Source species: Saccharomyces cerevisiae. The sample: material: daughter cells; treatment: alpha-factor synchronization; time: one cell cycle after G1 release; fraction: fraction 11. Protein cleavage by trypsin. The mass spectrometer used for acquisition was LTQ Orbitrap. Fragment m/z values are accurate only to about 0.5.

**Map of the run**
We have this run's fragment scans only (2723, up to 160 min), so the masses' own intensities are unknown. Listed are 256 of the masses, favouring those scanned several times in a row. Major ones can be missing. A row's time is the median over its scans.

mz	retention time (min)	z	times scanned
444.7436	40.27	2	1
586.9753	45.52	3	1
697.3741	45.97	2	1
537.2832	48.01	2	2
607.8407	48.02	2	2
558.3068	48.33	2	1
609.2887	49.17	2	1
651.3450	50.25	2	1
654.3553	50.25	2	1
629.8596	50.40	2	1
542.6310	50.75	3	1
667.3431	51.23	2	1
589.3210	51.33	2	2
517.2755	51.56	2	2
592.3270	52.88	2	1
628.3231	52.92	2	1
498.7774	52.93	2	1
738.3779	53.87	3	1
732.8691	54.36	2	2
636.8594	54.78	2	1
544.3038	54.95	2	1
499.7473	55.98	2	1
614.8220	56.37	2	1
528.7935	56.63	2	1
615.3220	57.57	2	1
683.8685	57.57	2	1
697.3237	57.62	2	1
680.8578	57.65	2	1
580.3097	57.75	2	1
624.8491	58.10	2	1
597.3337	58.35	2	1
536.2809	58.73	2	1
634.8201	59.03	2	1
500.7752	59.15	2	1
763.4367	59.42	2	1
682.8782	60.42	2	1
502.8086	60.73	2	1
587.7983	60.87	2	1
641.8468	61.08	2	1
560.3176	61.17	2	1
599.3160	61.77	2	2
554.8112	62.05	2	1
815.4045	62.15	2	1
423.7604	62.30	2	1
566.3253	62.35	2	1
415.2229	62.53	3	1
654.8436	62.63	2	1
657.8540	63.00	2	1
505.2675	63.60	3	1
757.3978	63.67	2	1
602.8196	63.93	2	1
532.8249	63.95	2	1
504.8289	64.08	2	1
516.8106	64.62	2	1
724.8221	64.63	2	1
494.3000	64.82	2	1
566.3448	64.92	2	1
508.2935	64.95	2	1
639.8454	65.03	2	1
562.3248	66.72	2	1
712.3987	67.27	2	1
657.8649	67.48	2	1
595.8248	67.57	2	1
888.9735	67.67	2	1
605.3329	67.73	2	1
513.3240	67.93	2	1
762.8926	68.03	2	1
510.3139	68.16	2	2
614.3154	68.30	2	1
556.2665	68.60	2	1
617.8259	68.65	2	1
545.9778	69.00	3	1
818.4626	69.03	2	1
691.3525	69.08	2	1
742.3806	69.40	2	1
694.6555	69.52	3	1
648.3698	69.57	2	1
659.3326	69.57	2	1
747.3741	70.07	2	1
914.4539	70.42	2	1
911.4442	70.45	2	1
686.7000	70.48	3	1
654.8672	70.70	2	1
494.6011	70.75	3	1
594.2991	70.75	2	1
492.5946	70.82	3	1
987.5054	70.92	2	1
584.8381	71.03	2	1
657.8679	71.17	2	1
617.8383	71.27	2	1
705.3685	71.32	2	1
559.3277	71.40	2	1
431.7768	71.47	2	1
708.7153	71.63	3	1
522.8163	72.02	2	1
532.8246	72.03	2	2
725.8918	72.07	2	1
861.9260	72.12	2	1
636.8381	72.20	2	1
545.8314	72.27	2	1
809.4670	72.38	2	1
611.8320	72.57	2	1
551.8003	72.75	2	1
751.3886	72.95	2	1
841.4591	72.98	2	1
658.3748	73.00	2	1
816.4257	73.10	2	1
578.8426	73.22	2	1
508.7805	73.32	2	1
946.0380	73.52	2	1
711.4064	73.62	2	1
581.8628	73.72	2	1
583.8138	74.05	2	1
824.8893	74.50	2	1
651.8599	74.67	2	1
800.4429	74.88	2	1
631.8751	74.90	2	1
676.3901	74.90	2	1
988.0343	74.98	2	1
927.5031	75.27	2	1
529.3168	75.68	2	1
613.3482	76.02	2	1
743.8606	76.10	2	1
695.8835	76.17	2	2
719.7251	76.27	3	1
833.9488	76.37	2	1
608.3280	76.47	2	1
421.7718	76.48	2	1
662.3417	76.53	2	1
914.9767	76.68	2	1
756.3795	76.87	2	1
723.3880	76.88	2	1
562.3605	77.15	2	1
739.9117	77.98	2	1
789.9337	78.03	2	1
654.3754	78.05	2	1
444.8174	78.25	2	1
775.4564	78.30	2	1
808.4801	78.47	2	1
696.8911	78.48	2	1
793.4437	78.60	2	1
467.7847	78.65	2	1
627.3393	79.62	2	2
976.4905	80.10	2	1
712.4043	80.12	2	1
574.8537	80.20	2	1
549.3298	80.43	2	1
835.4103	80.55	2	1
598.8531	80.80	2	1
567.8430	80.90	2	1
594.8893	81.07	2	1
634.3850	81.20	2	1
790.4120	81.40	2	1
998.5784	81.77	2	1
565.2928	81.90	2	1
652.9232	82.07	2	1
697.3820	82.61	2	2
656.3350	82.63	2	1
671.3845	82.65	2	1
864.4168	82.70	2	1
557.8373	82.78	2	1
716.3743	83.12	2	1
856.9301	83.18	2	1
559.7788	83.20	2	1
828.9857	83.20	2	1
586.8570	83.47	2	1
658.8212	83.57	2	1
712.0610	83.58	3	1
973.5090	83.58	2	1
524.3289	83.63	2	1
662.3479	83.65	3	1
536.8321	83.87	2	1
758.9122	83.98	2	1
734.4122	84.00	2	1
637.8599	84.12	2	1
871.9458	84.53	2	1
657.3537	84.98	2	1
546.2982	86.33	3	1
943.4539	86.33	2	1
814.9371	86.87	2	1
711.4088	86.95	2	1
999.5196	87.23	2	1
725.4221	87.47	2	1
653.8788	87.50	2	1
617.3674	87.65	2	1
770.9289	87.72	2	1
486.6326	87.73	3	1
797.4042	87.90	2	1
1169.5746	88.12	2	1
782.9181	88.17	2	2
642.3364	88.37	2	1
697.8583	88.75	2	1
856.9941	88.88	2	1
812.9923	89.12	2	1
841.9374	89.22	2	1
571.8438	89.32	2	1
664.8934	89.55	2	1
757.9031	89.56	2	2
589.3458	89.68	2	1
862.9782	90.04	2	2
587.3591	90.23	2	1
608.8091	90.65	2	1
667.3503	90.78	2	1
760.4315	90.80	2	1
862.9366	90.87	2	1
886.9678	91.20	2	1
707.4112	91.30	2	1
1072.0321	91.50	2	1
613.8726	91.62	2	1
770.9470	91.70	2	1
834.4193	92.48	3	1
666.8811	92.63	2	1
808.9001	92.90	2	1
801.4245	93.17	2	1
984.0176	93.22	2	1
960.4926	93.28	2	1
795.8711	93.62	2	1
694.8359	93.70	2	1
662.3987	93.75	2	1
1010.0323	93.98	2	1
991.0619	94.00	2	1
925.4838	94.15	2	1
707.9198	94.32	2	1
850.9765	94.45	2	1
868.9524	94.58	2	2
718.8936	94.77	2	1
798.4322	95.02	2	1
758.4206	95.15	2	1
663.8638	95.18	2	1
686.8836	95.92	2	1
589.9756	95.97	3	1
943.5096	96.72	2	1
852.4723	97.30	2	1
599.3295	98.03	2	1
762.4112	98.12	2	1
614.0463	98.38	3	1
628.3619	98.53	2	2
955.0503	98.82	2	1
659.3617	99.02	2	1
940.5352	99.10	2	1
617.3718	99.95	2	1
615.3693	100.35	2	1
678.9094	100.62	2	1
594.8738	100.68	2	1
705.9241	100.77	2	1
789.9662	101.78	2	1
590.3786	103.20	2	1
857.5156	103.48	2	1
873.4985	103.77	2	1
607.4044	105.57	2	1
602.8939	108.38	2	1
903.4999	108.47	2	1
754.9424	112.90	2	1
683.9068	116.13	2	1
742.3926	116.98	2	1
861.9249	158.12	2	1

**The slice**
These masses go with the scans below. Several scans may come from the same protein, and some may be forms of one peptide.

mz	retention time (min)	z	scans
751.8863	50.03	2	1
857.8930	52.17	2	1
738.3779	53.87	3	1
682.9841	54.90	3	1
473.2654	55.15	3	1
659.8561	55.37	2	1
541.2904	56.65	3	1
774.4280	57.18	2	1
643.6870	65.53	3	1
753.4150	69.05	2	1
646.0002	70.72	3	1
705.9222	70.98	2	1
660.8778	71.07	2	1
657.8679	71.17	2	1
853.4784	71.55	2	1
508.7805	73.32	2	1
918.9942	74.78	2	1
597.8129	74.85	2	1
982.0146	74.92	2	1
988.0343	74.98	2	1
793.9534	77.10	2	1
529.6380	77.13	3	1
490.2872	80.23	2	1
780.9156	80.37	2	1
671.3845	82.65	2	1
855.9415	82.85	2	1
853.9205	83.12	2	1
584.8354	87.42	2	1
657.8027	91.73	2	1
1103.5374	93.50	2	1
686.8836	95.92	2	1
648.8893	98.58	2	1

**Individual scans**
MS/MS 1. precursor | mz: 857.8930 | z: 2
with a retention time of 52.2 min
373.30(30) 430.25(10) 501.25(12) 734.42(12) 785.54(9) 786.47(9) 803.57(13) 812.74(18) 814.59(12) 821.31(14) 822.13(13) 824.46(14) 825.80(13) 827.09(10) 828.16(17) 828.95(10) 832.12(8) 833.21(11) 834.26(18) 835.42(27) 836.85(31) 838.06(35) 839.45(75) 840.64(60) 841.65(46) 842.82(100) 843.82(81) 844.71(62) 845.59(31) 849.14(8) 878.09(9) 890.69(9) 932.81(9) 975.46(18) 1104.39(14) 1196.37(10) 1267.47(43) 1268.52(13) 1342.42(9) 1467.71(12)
Likeliest peptide: SC(+57.02)SIYENC(+57.02)SIKPEK
Posterior probability: 0.99
Runners-up: none
From: Nucleoporin NUP100/NSP100 (NUP100, Q02629)
What each peak is:
ion	m/z
y3	373.30
b4-H2O	430.25
y4	501.25
y12²⁺	734.42
y13²⁺	814.59
precursor-H2O²⁺	849.14
y8	975.46
y9	1104.39
b10-H2O	1196.37
y10	1267.47
y10 iso1	1268.52
b11	1342.42
y12	1467.71

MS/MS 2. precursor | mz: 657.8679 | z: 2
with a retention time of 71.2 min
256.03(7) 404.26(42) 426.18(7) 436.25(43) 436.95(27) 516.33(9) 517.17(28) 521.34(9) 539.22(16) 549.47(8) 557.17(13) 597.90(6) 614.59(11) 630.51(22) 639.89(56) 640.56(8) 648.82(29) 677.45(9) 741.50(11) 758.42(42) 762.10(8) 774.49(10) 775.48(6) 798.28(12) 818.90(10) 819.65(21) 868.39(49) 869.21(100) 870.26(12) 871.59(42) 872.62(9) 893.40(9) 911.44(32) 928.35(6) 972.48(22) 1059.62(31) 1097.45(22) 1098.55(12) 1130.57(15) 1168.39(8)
Likeliest peptide: SPASTIQILGAEK
Posterior probability: 0.99
Runners-up: none
From: Nucleolar protein 58 (NOP58, Q12499)
What each peak is:
ion	m/z
b3	256.03
y4	404.26
b5-H2O	426.18
y8²⁺	436.25
y5	517.17
y10-H2O²⁺	521.34
b6-H2O	539.22
b6	557.17
y12²⁺	614.59
y6	630.51
precursor-H2O²⁺	648.82
y7	758.42
b8	798.28
y8	871.59
y8 iso1	872.62
b9-H2O	893.40
b9	911.44
y9	972.48
y10	1059.62
y11	1130.57
b12	1168.39

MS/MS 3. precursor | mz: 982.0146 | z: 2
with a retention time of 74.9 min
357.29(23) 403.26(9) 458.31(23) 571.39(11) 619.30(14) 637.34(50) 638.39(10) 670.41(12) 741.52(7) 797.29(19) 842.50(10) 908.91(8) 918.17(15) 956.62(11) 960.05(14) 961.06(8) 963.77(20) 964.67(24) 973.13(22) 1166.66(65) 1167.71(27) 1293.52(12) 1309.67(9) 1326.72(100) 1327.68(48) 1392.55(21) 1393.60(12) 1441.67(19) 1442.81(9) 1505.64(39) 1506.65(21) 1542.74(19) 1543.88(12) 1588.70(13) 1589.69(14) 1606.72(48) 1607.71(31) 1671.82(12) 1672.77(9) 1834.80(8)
Likeliest peptide: KYETDC(+57.02)PLNTAVITPLK
Posterior probability: 0.99
Runners-up: none
From: Eukaryotic translation initiation factor 3 subunit I (TIF34, P40217)
What each peak is:
ion	m/z
y3	357.29
b3-H2O	403.26
y4	458.31
y5	571.39
b5-H2O	619.30
b5	637.34
b5 iso1	638.39
y6	670.41
y7	741.52
b6	797.29
y8	842.50
y16²⁺	918.17
y9	956.62
precursor-H2O²⁺	973.13
y11	1166.66
y11 iso1	1167.71
b11	1293.52
y12-NH3	1309.67
y12	1326.72
y12 iso1	1327.68
b12	1392.55
b12 iso1	1393.60
y13	1441.67
y13 iso1	1442.81
b13	1505.64
b13 iso1	1506.65
y14	1542.74
y14 iso1	1543.88
b14-H2O	1588.70
b14-NH3	1589.69
b14	1606.72
b14 iso1	1607.71
y15	1671.82
y15 iso1	1672.77
y16	1834.80

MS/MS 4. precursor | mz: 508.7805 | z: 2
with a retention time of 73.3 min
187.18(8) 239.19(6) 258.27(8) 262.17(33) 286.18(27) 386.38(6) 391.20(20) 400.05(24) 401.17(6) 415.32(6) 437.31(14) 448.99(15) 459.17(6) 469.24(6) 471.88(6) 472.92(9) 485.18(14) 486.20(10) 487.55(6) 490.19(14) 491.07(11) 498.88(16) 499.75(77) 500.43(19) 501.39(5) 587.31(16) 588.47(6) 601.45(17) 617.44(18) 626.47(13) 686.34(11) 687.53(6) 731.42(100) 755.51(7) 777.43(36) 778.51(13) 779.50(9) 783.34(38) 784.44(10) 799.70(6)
Likeliest peptide: VWNIIESR
Posterior probability: 0.99
Runners-up: none
From: tRNA (34-2'-O)-methyltransferase regulator RTT10 (RTT10, Q08924)
What each peak is:
ion	m/z
a2	258.27
y2	262.17
b2	286.18
y3	391.20
y7²⁺	459.17
precursor-H2O²⁺	499.75
y5	617.44
b5	626.47
y6	731.42
b6	755.51

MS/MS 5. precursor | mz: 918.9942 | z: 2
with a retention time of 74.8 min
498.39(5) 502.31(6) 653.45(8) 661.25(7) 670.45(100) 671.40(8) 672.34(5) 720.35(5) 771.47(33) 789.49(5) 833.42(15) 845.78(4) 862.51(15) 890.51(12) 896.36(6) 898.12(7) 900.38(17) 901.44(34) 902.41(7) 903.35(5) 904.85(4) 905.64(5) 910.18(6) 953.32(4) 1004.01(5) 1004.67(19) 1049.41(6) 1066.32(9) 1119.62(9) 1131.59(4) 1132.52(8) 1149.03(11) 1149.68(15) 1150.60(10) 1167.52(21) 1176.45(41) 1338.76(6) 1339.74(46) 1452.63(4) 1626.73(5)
Likeliest peptide: IPSSIYGDNLTPANQIK(+6.02)
Posterior probability: 0.98
Runners-up: none
From: Kelch repeat-containing protein 1 (KEL1, P38853)
What each peak is:
ion	m/z
b5	498.39
y12²⁺	670.45
b8	833.42
y16²⁺	862.51
y8	890.51
precursor-H2O²⁺	910.18
y9	1004.67
y10	1119.62
y11	1176.45
y12	1339.74
y15	1626.73

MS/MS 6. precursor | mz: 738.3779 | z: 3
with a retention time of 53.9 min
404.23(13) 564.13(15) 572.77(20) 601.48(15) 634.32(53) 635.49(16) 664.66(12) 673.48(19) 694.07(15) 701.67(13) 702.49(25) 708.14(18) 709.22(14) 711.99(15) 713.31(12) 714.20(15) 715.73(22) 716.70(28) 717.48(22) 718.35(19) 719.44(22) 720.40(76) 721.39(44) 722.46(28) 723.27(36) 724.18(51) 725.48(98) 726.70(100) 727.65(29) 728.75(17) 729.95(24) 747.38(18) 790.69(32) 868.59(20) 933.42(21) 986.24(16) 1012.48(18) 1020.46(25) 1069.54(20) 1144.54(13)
Likeliest peptide: KKNPSSIIGSGPNGEITENDR
Posterior probability: 0.90
Runners-up: none
From: Actin cytoskeleton-regulatory complex protein PAN1 (PAN1, P32521)
What each peak is:
ion	m/z
y3	404.23
y10²⁺	572.77
y11²⁺	601.48
y5	634.32
y5 iso1	635.49
y13²⁺	673.48
y14²⁺	729.95
y6	747.38
b16²⁺	790.69
b8	868.59
y8	933.42
b10	1012.48
b20²⁺	1020.46
b11	1069.54
y10	1144.54

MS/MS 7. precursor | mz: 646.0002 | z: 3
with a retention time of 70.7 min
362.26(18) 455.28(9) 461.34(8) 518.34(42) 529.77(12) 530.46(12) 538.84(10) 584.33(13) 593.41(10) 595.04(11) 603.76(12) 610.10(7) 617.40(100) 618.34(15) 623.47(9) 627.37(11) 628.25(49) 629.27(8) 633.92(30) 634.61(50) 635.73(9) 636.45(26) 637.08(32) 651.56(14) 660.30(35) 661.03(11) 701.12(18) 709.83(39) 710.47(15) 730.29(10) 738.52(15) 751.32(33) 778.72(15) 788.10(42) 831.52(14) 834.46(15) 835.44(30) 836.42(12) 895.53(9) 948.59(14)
Likeliest peptide: KFDQMTPEQTIVGVSQK
Posterior probability: 0.99
Runners-up: none
From: Vacuolar import and degradation protein 27 (VID27, P40157)
What each peak is:
ion	m/z
y3	362.26
y4	461.34
y5	518.34
y11²⁺	593.41
b10-H2O²⁺	595.04
b10²⁺	603.76
y6	617.40
y6 iso1	618.34
b11-H2O²⁺	651.56
b11²⁺	660.30
b12²⁺ or y13²⁺	709.83
b13²⁺	738.52
b6	751.32
b14²⁺	788.10
y8 or b15²⁺	831.52
b16²⁺ or y16-H2O²⁺	895.53

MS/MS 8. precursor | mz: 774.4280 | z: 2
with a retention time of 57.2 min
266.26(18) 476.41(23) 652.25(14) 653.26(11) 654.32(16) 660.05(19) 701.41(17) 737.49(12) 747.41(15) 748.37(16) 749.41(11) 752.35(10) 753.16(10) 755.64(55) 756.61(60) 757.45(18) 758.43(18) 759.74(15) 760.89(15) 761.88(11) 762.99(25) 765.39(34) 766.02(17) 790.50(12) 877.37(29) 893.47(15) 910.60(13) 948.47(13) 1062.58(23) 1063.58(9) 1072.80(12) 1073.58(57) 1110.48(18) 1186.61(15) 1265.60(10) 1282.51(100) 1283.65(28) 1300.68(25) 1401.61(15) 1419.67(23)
Likeliest peptide: K(+6.02)LNIYQQSEGDLK(+6.02)
Posterior probability: 0.99
Runners-up: none
From: Nucleolar protein 16 (NOP16, P40007)
What each peak is:
ion	m/z
y2	266.26
y6	654.32
b6-H2O	748.37
precursor-H2O²⁺	765.39
b7-NH3	877.37
y8-NH3	893.47
y8	910.60
y9	1073.58
b9	1110.48
y10	1186.61
b11-NH3	1265.60
b11	1282.51
b11 iso1	1283.65
y11	1300.68

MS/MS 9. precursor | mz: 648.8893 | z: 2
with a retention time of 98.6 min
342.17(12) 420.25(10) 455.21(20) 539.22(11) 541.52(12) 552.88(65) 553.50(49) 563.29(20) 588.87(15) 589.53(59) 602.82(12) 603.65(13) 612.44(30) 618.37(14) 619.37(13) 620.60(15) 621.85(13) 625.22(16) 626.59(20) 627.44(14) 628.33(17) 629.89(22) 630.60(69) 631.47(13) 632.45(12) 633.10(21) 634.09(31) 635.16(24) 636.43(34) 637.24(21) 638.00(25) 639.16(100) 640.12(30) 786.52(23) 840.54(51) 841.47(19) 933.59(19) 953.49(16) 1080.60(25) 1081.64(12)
Likeliest peptide: no confident match

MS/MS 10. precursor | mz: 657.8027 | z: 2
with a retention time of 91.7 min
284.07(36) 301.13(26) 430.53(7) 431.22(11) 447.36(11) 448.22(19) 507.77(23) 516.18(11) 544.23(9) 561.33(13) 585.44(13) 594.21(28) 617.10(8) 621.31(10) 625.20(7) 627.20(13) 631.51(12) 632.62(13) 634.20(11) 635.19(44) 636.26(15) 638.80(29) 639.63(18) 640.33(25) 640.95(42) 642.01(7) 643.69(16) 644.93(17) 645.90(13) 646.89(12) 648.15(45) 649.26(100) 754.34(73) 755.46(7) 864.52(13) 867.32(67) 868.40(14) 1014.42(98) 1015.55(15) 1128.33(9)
Likeliest peptide: WNFLC(+57.02)FNGEK
Posterior probability: 0.99
Runners-up: none
From: Uncharacterized SVF1-like protein YLR225C (YLR225C, Q05948)
What each peak is:
ion	m/z
b2-NH3	284.07
b2	301.13
b3-NH3	431.22
y4	447.36
b3	448.22
y8²⁺	507.77
b4-NH3	544.23
b4	561.33
y5	594.21
precursor-H2O²⁺	649.26
y6	754.34
y6 iso1	755.46
y7	867.32
b6	868.40
y8	1014.42
y8 iso1	1015.55

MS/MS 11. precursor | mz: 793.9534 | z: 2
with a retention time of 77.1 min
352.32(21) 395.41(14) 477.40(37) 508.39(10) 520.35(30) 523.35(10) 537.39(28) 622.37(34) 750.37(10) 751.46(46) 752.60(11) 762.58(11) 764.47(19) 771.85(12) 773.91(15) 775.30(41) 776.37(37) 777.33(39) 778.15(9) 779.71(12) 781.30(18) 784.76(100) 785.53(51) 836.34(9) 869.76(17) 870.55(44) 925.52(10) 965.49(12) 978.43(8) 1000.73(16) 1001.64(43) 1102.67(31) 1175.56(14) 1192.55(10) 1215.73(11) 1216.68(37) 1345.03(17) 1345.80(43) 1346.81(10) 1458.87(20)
Likeliest peptide: K(+6.02)IENTMLENITLR(+6.02)
Posterior probability: 0.65
Runners-up: none
From: DNA-directed RNA polymerase II subunit RPB1 (RPO21, P04050), if the peptide is right
What each peak is:
ion	m/z
y3	395.41
y4	508.39
y5	622.37
y6	751.46
y6 iso1	752.60
precursor-H2O²⁺	784.76
b7	836.34
b8	965.49
b10-NH3	1175.56
b10	1192.55

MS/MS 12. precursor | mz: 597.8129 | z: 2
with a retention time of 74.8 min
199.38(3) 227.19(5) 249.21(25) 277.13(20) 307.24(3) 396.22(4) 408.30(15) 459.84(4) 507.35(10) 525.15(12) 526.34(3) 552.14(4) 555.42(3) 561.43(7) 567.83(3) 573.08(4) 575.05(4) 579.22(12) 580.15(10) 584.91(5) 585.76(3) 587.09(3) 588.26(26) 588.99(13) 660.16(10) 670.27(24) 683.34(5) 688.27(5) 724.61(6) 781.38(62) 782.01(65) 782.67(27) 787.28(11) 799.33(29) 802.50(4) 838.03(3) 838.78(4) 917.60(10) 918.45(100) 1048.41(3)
Likeliest peptide: not identified

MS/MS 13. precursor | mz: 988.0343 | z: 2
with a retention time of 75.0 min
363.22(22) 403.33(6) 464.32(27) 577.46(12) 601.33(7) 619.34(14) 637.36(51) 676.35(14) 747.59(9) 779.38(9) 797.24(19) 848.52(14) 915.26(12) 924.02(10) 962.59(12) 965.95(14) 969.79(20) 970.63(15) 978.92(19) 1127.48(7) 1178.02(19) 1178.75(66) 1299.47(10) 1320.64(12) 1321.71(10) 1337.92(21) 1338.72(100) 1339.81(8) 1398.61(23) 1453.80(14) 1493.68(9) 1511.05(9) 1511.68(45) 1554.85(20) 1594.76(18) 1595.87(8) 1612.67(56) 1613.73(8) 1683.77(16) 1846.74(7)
Likeliest peptide: K(+6.02)YETDC(+57.02)PLNTAVITPLK(+6.02)
Posterior probability: 0.90
Runners-up: none
From: Eukaryotic translation initiation factor 3 subunit I (TIF34, P40217)
What each peak is:
ion	m/z
y3	363.22
y4	464.32
y5	577.46
y6	676.35
y7	747.59
y8	848.52
y9	962.59
precursor-H2O²⁺	978.92
b9	1127.48
b11	1299.47
b12	1398.61
b13-H2O	1493.68
b13	1511.68
b14-H2O	1594.76
b14-H2O iso1	1595.87
b14	1612.67
b14 iso1	1613.73

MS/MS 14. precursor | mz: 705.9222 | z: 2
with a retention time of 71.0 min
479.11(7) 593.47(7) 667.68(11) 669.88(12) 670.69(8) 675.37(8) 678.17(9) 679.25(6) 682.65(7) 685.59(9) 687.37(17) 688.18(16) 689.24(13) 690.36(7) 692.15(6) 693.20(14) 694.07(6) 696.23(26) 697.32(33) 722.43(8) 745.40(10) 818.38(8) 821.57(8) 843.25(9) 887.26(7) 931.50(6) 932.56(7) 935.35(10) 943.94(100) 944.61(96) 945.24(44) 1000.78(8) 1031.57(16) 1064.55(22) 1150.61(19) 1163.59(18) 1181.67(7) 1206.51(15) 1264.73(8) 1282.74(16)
Likeliest peptide: K(+6.02)LVNEVENVLNK(+6.02)
Posterior probability: 0.99
Runners-up: none
From: Serine/threonine-protein kinase GIN4 (GIN4, Q12263)
What each peak is:
ion	m/z
y4	479.11
y5	593.47
precursor-H2O²⁺	697.32
y6	722.43
b7	818.38
y7	821.57
b9	1031.57
y9	1064.55
y10	1163.59

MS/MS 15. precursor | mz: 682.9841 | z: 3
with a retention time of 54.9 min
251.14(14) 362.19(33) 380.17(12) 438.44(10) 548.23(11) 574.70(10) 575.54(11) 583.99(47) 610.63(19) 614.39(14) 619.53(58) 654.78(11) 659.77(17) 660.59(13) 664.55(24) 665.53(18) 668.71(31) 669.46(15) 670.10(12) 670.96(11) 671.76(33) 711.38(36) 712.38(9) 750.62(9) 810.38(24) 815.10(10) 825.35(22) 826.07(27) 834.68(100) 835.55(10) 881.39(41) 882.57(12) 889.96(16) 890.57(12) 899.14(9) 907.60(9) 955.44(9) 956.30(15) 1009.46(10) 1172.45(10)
Likeliest peptide: HLEPHTC(+57.02)YQAVYENASK
Posterior probability: 0.99
Runners-up: none
From: Phosphatidylserine decarboxylase proenzyme 1, mitochondrial (PSD1, P39006)
What each peak is:
ion	m/z
b2	251.14
b3-H2O	362.19
b3	380.17
b7²⁺	438.44
y5	548.23
b9-H2O²⁺	574.70
b9²⁺	583.99
b5	614.39
b10²⁺	619.53
b11-H2O²⁺	659.77
b11²⁺	668.71
y6	711.38
y6 iso1	712.38
b12²⁺	750.62
y7	810.38
b13²⁺	815.10
y14-H2O²⁺	825.35
y14²⁺	834.68
y8	881.39
y8 iso1	882.57
y15-H2O²⁺	889.96
y15²⁺	899.14
b15²⁺	907.60
y16²⁺	955.44
y9	1009.46
y10	1172.45

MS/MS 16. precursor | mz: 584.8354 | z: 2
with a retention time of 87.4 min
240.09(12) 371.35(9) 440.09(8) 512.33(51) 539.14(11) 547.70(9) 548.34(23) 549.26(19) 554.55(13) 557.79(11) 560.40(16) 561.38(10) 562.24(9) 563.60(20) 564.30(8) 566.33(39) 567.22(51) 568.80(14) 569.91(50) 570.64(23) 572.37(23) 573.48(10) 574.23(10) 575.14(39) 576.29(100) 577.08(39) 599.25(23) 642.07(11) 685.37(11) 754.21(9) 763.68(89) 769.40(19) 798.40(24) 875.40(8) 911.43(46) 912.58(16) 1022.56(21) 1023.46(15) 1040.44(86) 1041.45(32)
Likeliest peptide: KEILDYLFK
Posterior probability: 0.99
Runners-up: none
From: Transcription initiation factor IIF subunit beta (TFG2, P41896)
What each peak is:
ion	m/z
b2-H2O	240.09
b5	599.25
y5	685.37
y6	798.40
b7	875.40
y7	911.43
y7 iso1	912.58
b8	1022.56
y8	1040.44
y8 iso1	1041.45

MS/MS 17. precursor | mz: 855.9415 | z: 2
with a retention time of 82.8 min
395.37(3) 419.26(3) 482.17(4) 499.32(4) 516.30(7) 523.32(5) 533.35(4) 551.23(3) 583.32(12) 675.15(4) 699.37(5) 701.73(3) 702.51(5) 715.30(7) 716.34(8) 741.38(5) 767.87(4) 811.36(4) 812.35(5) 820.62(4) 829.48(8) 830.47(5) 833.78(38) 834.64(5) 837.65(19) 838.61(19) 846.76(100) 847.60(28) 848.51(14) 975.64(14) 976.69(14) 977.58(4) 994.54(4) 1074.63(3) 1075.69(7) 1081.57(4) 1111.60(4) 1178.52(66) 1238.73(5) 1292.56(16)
Likeliest peptide: LGSITENDMNLKTFK
Posterior probability: 0.90
Runners-up: none
From: Transcription factor TFIIIB component B'' (BDP1, P46678)
What each peak is:
ion	m/z
y3	395.37
y4	523.32
b6-H2O	583.32
b7	715.30
b8-H2O	812.35
precursor-H2O²⁺	846.76
b10	1075.69

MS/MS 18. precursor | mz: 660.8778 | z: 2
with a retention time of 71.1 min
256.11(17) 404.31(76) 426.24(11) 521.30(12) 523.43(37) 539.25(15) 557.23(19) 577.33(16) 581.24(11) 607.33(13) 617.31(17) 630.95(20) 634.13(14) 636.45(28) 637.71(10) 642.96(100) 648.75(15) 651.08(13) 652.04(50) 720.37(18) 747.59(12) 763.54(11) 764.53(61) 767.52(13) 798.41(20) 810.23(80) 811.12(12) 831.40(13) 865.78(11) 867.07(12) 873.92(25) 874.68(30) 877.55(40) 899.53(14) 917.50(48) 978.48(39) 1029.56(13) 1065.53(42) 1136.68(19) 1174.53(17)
Compared with scan 2, the neutral mass is about 6.02 Da heavier. The peaks in common include scan 2's b3, b6 and b8. Shifted by that mass: scan 2's y5 to 523.43, y6 to 636.45, y7 to 764.53, y8 to 877.55, y9 to 978.48.
Likeliest peptide: SPASTIQILGAEK(+6.02)
Posterior probability: 0.99
Runners-up: none
From: Nucleolar protein 58 (NOP58, Q12499)
What each peak is:
ion	m/z
b3	256.11
b5-H2O	426.24
y5	523.43
b6-H2O	539.25
b6	557.23
y12²⁺	617.31
y6	636.45
precursor-H2O²⁺	652.04
y7	764.53
b8	798.41
y8	877.55
y9	978.48
y10	1065.53
y11	1136.68

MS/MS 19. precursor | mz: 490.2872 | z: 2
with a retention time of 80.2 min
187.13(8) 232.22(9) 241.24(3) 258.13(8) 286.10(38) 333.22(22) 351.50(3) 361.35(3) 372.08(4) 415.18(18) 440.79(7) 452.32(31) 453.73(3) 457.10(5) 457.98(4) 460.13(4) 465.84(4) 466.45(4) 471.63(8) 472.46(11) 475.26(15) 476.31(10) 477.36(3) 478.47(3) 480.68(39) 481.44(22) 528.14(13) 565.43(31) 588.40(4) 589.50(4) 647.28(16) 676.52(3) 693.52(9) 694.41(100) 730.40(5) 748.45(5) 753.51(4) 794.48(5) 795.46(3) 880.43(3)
Likeliest peptide: NATKYKVR
Posterior probability: 0.90
Runners-up: none
From: Homothallic switching endonuclease (HO, P09932)
What each peak is:
ion	m/z
b4	415.18
y4	565.43
y5-NH3	676.52
y5	693.52
y6	794.48
y6 iso1	795.46

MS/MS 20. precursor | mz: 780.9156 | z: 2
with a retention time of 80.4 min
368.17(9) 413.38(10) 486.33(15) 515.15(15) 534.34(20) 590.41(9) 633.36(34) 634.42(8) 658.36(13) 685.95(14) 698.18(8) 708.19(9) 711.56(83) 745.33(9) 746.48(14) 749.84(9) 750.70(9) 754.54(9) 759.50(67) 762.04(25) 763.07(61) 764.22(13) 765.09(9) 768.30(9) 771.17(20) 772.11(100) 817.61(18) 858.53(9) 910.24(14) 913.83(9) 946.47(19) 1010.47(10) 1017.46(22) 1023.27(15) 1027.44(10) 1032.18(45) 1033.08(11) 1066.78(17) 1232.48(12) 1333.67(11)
Likeliest peptide: LNTSQAEAIVNSVSK
Posterior probability: 0.99
Runners-up: none
From: Helicase SEN1 (SEN1, Q00416)
What each peak is:
ion	m/z
y5	534.34
y6	633.36
y6 iso1	634.42
y7	746.48
precursor-H2O²⁺	772.11
y8	817.61
y9	946.47
b10-NH3	1010.47
y10	1017.46
b10	1027.44
y12	1232.48
y13	1333.67

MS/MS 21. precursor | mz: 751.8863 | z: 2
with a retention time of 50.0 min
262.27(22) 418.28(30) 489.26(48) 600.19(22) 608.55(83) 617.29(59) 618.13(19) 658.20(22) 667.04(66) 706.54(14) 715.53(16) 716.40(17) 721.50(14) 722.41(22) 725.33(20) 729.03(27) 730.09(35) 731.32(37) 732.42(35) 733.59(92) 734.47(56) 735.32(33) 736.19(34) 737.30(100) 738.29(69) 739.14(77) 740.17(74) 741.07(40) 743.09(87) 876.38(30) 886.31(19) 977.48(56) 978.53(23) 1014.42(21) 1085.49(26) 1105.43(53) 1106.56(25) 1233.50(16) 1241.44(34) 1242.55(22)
Likeliest peptide: VAVQQTQMQAGVDK
Posterior probability: 0.99
Runners-up: none
From: Protein transport protein TIP20 (TIP20, P33891)
What each peak is:
ion	m/z
y2	262.27
y4	418.28
y5	489.26
y6-NH3	600.19
y6	617.29
y6 iso1	618.13
y12²⁺	667.04
precursor-H2O²⁺	743.09
y8	876.38
b8	886.31
y9	977.48
y9 iso1	978.53
b9	1014.42
b10	1085.49
y10	1105.43
y10 iso1	1106.56
y11	1233.50

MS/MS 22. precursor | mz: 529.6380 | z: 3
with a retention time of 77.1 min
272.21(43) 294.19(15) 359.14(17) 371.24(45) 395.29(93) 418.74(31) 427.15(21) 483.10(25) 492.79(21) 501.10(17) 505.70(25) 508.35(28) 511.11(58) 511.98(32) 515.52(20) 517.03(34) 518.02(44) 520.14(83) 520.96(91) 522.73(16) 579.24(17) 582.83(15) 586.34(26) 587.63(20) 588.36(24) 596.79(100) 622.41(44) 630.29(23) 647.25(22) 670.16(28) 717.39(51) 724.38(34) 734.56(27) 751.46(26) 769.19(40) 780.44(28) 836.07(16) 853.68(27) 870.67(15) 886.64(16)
Likeliest peptide: K(+6.02)IENTMLENITLR(+6.02)
Posterior probability: 0.99
Runners-up: none
From: DNA-directed RNA polymerase II subunit RPB1 (RPO21, P04050)
What each peak is:
ion	m/z
y2	294.19
y3	395.29
b7²⁺	418.74
y4	508.35
b10²⁺	596.79
y5	622.41
b11²⁺	647.25
y6	751.46

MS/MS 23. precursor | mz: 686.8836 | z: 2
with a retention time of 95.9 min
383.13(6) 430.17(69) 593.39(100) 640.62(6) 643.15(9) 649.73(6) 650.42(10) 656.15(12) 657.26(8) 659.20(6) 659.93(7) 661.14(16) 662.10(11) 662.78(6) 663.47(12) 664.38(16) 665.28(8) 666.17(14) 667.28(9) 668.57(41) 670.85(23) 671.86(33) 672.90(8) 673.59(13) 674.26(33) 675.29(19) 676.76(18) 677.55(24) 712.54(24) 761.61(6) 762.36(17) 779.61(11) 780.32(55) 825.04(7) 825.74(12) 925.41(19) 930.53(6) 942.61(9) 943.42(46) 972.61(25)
Likeliest peptide: KDFTTIEHLLR
Posterior probability: 0.80
Runners-up: none
From: Succinate dehydrogenase assembly factor 1, mitochondrial (SDH6, Q3E785), if the peptide is right
What each peak is:
ion	m/z
b5	593.39
y5-NH3	650.42
y6	780.32
b8	972.61

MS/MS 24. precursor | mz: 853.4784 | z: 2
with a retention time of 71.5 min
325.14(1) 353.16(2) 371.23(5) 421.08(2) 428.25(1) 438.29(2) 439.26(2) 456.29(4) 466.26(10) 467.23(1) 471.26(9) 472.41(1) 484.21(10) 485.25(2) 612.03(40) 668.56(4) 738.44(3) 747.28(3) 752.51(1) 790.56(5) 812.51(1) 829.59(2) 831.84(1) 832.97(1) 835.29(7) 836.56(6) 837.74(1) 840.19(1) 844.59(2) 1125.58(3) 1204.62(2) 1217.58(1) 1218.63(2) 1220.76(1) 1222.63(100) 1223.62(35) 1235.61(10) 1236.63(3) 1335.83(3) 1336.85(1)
Likeliest peptide: IGTVIPPSENQVPNIK
Posterior probability: 0.90
Runners-up: none
From: Protein SPA2 (SPA2, P23201)
What each peak is:
ion	m/z
b4-H2O	353.16
b4	371.23
a5	456.29
b5-H2O	466.26
b5-H2O iso1	467.23
y4	471.26
y4 iso1	472.41
b5	484.21
b5 iso1	485.25
y11²⁺	612.03
y12²⁺	668.56
b8-H2O	747.28
y10	1125.58
y11-H2O	1204.62
y11	1222.63
y11 iso1	1223.62
b12	1235.61
b12 iso1	1236.63
y12	1335.83
y12 iso1	1336.85

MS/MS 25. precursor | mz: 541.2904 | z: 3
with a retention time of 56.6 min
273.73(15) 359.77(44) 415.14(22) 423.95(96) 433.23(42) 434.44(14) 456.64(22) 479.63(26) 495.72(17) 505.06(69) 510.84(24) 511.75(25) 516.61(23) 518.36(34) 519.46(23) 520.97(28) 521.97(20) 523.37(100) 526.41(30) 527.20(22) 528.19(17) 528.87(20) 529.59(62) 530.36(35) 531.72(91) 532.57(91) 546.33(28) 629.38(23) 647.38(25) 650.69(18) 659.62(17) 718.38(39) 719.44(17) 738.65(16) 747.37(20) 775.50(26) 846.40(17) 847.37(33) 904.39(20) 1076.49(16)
Likeliest peptide: RFEITQEGDKITGK
Posterior probability: 0.99
Runners-up: none
From: Uncharacterized protein YFR016C (YFR016C, P43597)
What each peak is:
ion	m/z
b4²⁺ or y5²⁺	273.73
y7²⁺	359.77
b3-H2O or y8-H2O²⁺	415.14
y8²⁺	423.95
b3	433.23
a4	518.36
y5 or b4	546.33
b5-H2O	629.38
b5	647.38
b11²⁺ or y12²⁺	659.62
y7	718.38
y7 iso1	719.44
b13²⁺	738.65
b6	775.50
y8	847.37
b7	904.39
b9 or y10	1076.49

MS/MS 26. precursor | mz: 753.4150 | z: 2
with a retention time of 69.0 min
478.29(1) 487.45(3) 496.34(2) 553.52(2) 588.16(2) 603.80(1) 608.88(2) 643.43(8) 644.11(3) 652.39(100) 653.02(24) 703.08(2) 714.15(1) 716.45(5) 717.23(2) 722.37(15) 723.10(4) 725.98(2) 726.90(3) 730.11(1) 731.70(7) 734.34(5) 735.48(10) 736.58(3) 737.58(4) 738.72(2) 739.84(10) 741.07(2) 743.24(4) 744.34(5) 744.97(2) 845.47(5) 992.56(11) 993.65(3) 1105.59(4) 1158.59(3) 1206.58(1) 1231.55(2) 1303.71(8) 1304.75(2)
Likeliest peptide: TTPTLFENDVIKK
Posterior probability: 0.99
Runners-up: none
From: NADPH-dependent aldose reductase GRE3 (GRE3, P38715)
What each peak is:
ion	m/z
y4	487.45
y9²⁺	553.52
b6-H2O or y11-H2O²⁺	643.43
y11²⁺	652.39
y12²⁺	703.08
y6	716.45
precursor-H2O²⁺	744.34
y7	845.47
y8	992.56
y8 iso1	993.65
y9	1105.59
y11	1303.71
y11 iso1	1304.75

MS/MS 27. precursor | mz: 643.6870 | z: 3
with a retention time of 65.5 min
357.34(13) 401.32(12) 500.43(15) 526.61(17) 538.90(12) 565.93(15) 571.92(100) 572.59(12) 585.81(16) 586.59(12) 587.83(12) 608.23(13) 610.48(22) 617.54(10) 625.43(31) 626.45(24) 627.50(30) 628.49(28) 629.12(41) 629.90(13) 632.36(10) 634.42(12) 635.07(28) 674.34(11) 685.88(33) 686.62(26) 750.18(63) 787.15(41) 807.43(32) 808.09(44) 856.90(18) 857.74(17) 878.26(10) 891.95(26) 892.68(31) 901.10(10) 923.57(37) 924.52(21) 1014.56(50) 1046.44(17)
Likeliest peptide: TDVDKDAQLAVRPYPLK
Posterior probability: 0.99
Runners-up: none
From: Resistance to glucose repression protein 1 (REG1, Q00816)
What each peak is:
ion	m/z
y3	357.34
y13³⁺	500.43
y14³⁺	538.90
y15³⁺	571.92
y5	617.54
b6	674.34
y12²⁺	685.88
y13²⁺	750.18
b14²⁺	787.15
y14²⁺	807.43
y15²⁺	856.90
b16²⁺	891.95

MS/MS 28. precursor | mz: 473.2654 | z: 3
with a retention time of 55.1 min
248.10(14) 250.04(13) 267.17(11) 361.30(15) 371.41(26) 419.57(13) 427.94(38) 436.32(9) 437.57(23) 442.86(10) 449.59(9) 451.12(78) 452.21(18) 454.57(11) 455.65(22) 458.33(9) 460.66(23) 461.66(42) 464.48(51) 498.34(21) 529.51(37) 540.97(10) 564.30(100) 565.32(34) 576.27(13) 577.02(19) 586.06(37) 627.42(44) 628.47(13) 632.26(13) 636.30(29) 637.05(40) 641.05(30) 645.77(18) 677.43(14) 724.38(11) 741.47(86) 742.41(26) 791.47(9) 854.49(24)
Likeliest peptide: HEAIILNEHLTK
Posterior probability: 0.99
Runners-up: none
From: GRIP domain-containing protein RUD3 (RUD3, Q12234)
What each peak is:
ion	m/z
y2	248.10
b2	267.17
y3	361.30
y6²⁺	371.41
y7²⁺	427.94
b4	451.12
b4 iso1	452.21
b8²⁺	460.66
y4	498.34
b9²⁺	529.51
y9²⁺	540.97
b5	564.30
b5 iso1	565.32
y10²⁺	576.27
b10²⁺	586.06
y5	627.42
y5 iso1	628.47
b11²⁺	636.30
y11²⁺	641.05
b6	677.43
y6-NH3	724.38
y6	741.47
y6 iso1	742.41
b7	791.47
y7	854.49

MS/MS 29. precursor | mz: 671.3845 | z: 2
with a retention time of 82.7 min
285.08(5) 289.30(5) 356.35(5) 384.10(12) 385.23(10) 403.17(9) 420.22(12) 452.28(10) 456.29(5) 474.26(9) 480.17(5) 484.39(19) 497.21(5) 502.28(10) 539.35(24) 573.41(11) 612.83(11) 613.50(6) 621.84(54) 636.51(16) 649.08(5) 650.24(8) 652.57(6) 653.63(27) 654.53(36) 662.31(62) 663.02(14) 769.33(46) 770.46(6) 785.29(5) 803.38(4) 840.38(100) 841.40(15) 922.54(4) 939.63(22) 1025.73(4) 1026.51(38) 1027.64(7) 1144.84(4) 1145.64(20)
Likeliest peptide: no reliable match

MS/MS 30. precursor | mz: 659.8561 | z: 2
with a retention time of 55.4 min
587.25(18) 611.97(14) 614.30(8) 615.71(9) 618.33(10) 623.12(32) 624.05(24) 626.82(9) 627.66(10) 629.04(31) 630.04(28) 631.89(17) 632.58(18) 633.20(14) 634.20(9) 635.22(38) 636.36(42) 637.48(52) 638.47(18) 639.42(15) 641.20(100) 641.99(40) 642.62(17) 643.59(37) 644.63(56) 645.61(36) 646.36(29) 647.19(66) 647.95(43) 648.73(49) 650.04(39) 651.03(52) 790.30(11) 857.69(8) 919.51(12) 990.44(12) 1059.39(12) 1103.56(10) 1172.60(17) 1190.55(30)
Likeliest peptide: KSLAEC(+57.02)QELLK
Posterior probability: 0.90
Runners-up: none
From: Protein phosphatase PP2A regulatory subunit A (TPD3, P31383)
What each peak is:
ion	m/z
precursor-H2O²⁺	651.03
y6	790.30
y7	919.51
y8	990.44
b9	1059.39
y9	1103.56
b10	1172.60
y10	1190.55

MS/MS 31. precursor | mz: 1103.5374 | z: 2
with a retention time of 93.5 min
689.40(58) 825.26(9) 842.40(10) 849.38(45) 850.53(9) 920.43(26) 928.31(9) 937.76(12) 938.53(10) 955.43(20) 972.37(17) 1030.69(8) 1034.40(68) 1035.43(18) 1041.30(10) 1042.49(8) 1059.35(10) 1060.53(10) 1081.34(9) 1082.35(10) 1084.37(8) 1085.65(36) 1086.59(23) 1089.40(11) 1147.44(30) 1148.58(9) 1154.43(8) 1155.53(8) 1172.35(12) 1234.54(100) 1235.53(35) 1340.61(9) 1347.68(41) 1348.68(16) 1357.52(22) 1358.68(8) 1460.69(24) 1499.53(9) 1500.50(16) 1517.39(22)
Likeliest peptide: LNDMSNALLSLNAC(+57.02)PMSQVK
Posterior probability: 0.90
Runners-up: none
From: Protein BCH1 (BCH1, Q05029)
What each peak is:
ion	m/z
y6	689.40
b8-NH3	842.40
y7	849.38
y7 iso1	850.53
y8	920.43
b9-NH3	955.43
b9	972.37
y9	1034.40
y9 iso1	1035.43
b10-H2O	1041.30
b10	1059.35
y10	1147.44
y10 iso1	1148.58
b11-H2O	1154.43
b11	1172.35
y11	1234.54
y11 iso1	1235.53
b13-NH3	1340.61
y12	1347.68
y12 iso1	1348.68
b13	1357.52
b13 iso1	1358.68
y13	1460.69
b14-H2O	1499.53
b14-NH3	1500.50

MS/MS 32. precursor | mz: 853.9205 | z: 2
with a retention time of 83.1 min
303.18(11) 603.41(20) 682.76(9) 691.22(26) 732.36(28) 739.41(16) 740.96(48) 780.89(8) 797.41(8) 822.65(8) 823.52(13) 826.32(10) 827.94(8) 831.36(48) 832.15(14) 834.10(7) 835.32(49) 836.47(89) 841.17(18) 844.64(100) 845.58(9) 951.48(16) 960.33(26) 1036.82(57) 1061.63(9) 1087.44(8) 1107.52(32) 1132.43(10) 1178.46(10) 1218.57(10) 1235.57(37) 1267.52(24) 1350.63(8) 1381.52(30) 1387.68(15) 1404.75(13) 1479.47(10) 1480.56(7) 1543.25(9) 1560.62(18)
Likeliest peptide: ILVNC(+57.02)FNNENWGVK
Posterior probability: 0.99
Runners-up: none
From: Protein DOA1 (DOA1, P36037)
What each peak is:
ion	m/z
y3	303.18
y5	603.41
y11²⁺	691.22
y6	732.36
y12²⁺	740.96
y13²⁺	797.41
precursor-H2O²⁺	844.64
y8	960.33
b9-NH3	1087.44
y9	1107.52
b10	1218.57
y10	1267.52
y11	1381.52
b11-NH3	1387.68
b11	1404.75
b13	1560.62

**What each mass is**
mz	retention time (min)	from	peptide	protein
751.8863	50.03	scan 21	VAVQQTQMQAGVDK	TIP20
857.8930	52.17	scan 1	SC(+57.02)SIYENC(+57.02)SIKPEK	NUP100
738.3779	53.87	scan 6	KKNPSSIIGSGPNGEITENDR	PAN1
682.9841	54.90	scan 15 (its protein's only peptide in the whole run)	HLEPHTC(+57.02)YQAVYENASK	PSD1 (rests on one peptide)
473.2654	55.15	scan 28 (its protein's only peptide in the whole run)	HEAIILNEHLTK	RUD3 (rests on one peptide)
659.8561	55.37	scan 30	KSLAEC(+57.02)QELLK	TPD3
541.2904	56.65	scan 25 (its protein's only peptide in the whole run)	RFEITQEGDKITGK	YFR016C (rests on one peptide)
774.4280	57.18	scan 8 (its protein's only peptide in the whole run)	K(+6.02)LNIYQQSEGDLK(+6.02)	NOP16 (rests on one peptide)
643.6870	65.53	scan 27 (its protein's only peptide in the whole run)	TDVDKDAQLAVRPYPLK	REG1 (rests on one peptide)
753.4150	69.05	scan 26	TTPTLFENDVIKK	GRE3
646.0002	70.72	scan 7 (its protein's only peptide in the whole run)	KFDQMTPEQTIVGVSQK	VID27 (rests on one peptide)
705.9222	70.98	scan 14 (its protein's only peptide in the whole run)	K(+6.02)LVNEVENVLNK(+6.02)	GIN4 (rests on one peptide)
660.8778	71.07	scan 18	SPASTIQILGAEK(+6.02)	NOP58
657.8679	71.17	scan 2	SPASTIQILGAEK	NOP58
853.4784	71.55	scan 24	IGTVIPPSENQVPNIK	SPA2
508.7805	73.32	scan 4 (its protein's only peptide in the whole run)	VWNIIESR	RTT10 (rests on one peptide)
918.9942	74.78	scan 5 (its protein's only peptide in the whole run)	IPSSIYGDNLTPANQIK(+6.02)	KEL1 (rests on one peptide)
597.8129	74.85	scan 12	unknown	-
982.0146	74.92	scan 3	KYETDC(+57.02)PLNTAVITPLK	TIF34
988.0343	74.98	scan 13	K(+6.02)YETDC(+57.02)PLNTAVITPLK(+6.02)	TIF34
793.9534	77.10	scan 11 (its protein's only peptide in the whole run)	K(+6.02)IENTMLENITLR(+6.02) (uncertain)	RPO21, if the peptide is right (rests on one peptide)
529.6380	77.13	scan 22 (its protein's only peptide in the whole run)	K(+6.02)IENTMLENITLR(+6.02)	RPO21 (rests on one peptide)
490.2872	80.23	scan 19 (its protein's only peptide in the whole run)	NATKYKVR	HO (rests on one peptide)
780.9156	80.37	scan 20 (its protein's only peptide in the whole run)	LNTSQAEAIVNSVSK	SEN1 (rests on one peptide)
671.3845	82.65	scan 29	unknown	-
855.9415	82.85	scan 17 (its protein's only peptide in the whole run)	LGSITENDMNLKTFK	BDP1 (rests on one peptide)
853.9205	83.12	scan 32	ILVNC(+57.02)FNNENWGVK	DOA1
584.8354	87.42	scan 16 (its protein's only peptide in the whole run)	KEILDYLFK	TFG2 (rests on one peptide)
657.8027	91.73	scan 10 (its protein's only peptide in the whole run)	WNFLC(+57.02)FNGEK	YLR225C (rests on one peptide)
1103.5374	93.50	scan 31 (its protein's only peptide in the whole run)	LNDMSNALLSLNAC(+57.02)PMSQVK	BCH1 (rests on one peptide)
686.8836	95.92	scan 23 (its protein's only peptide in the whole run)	KDFTTIEHLLR (uncertain)	SDH6, if the peptide is right (rests on one peptide)
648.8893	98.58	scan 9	unknown	-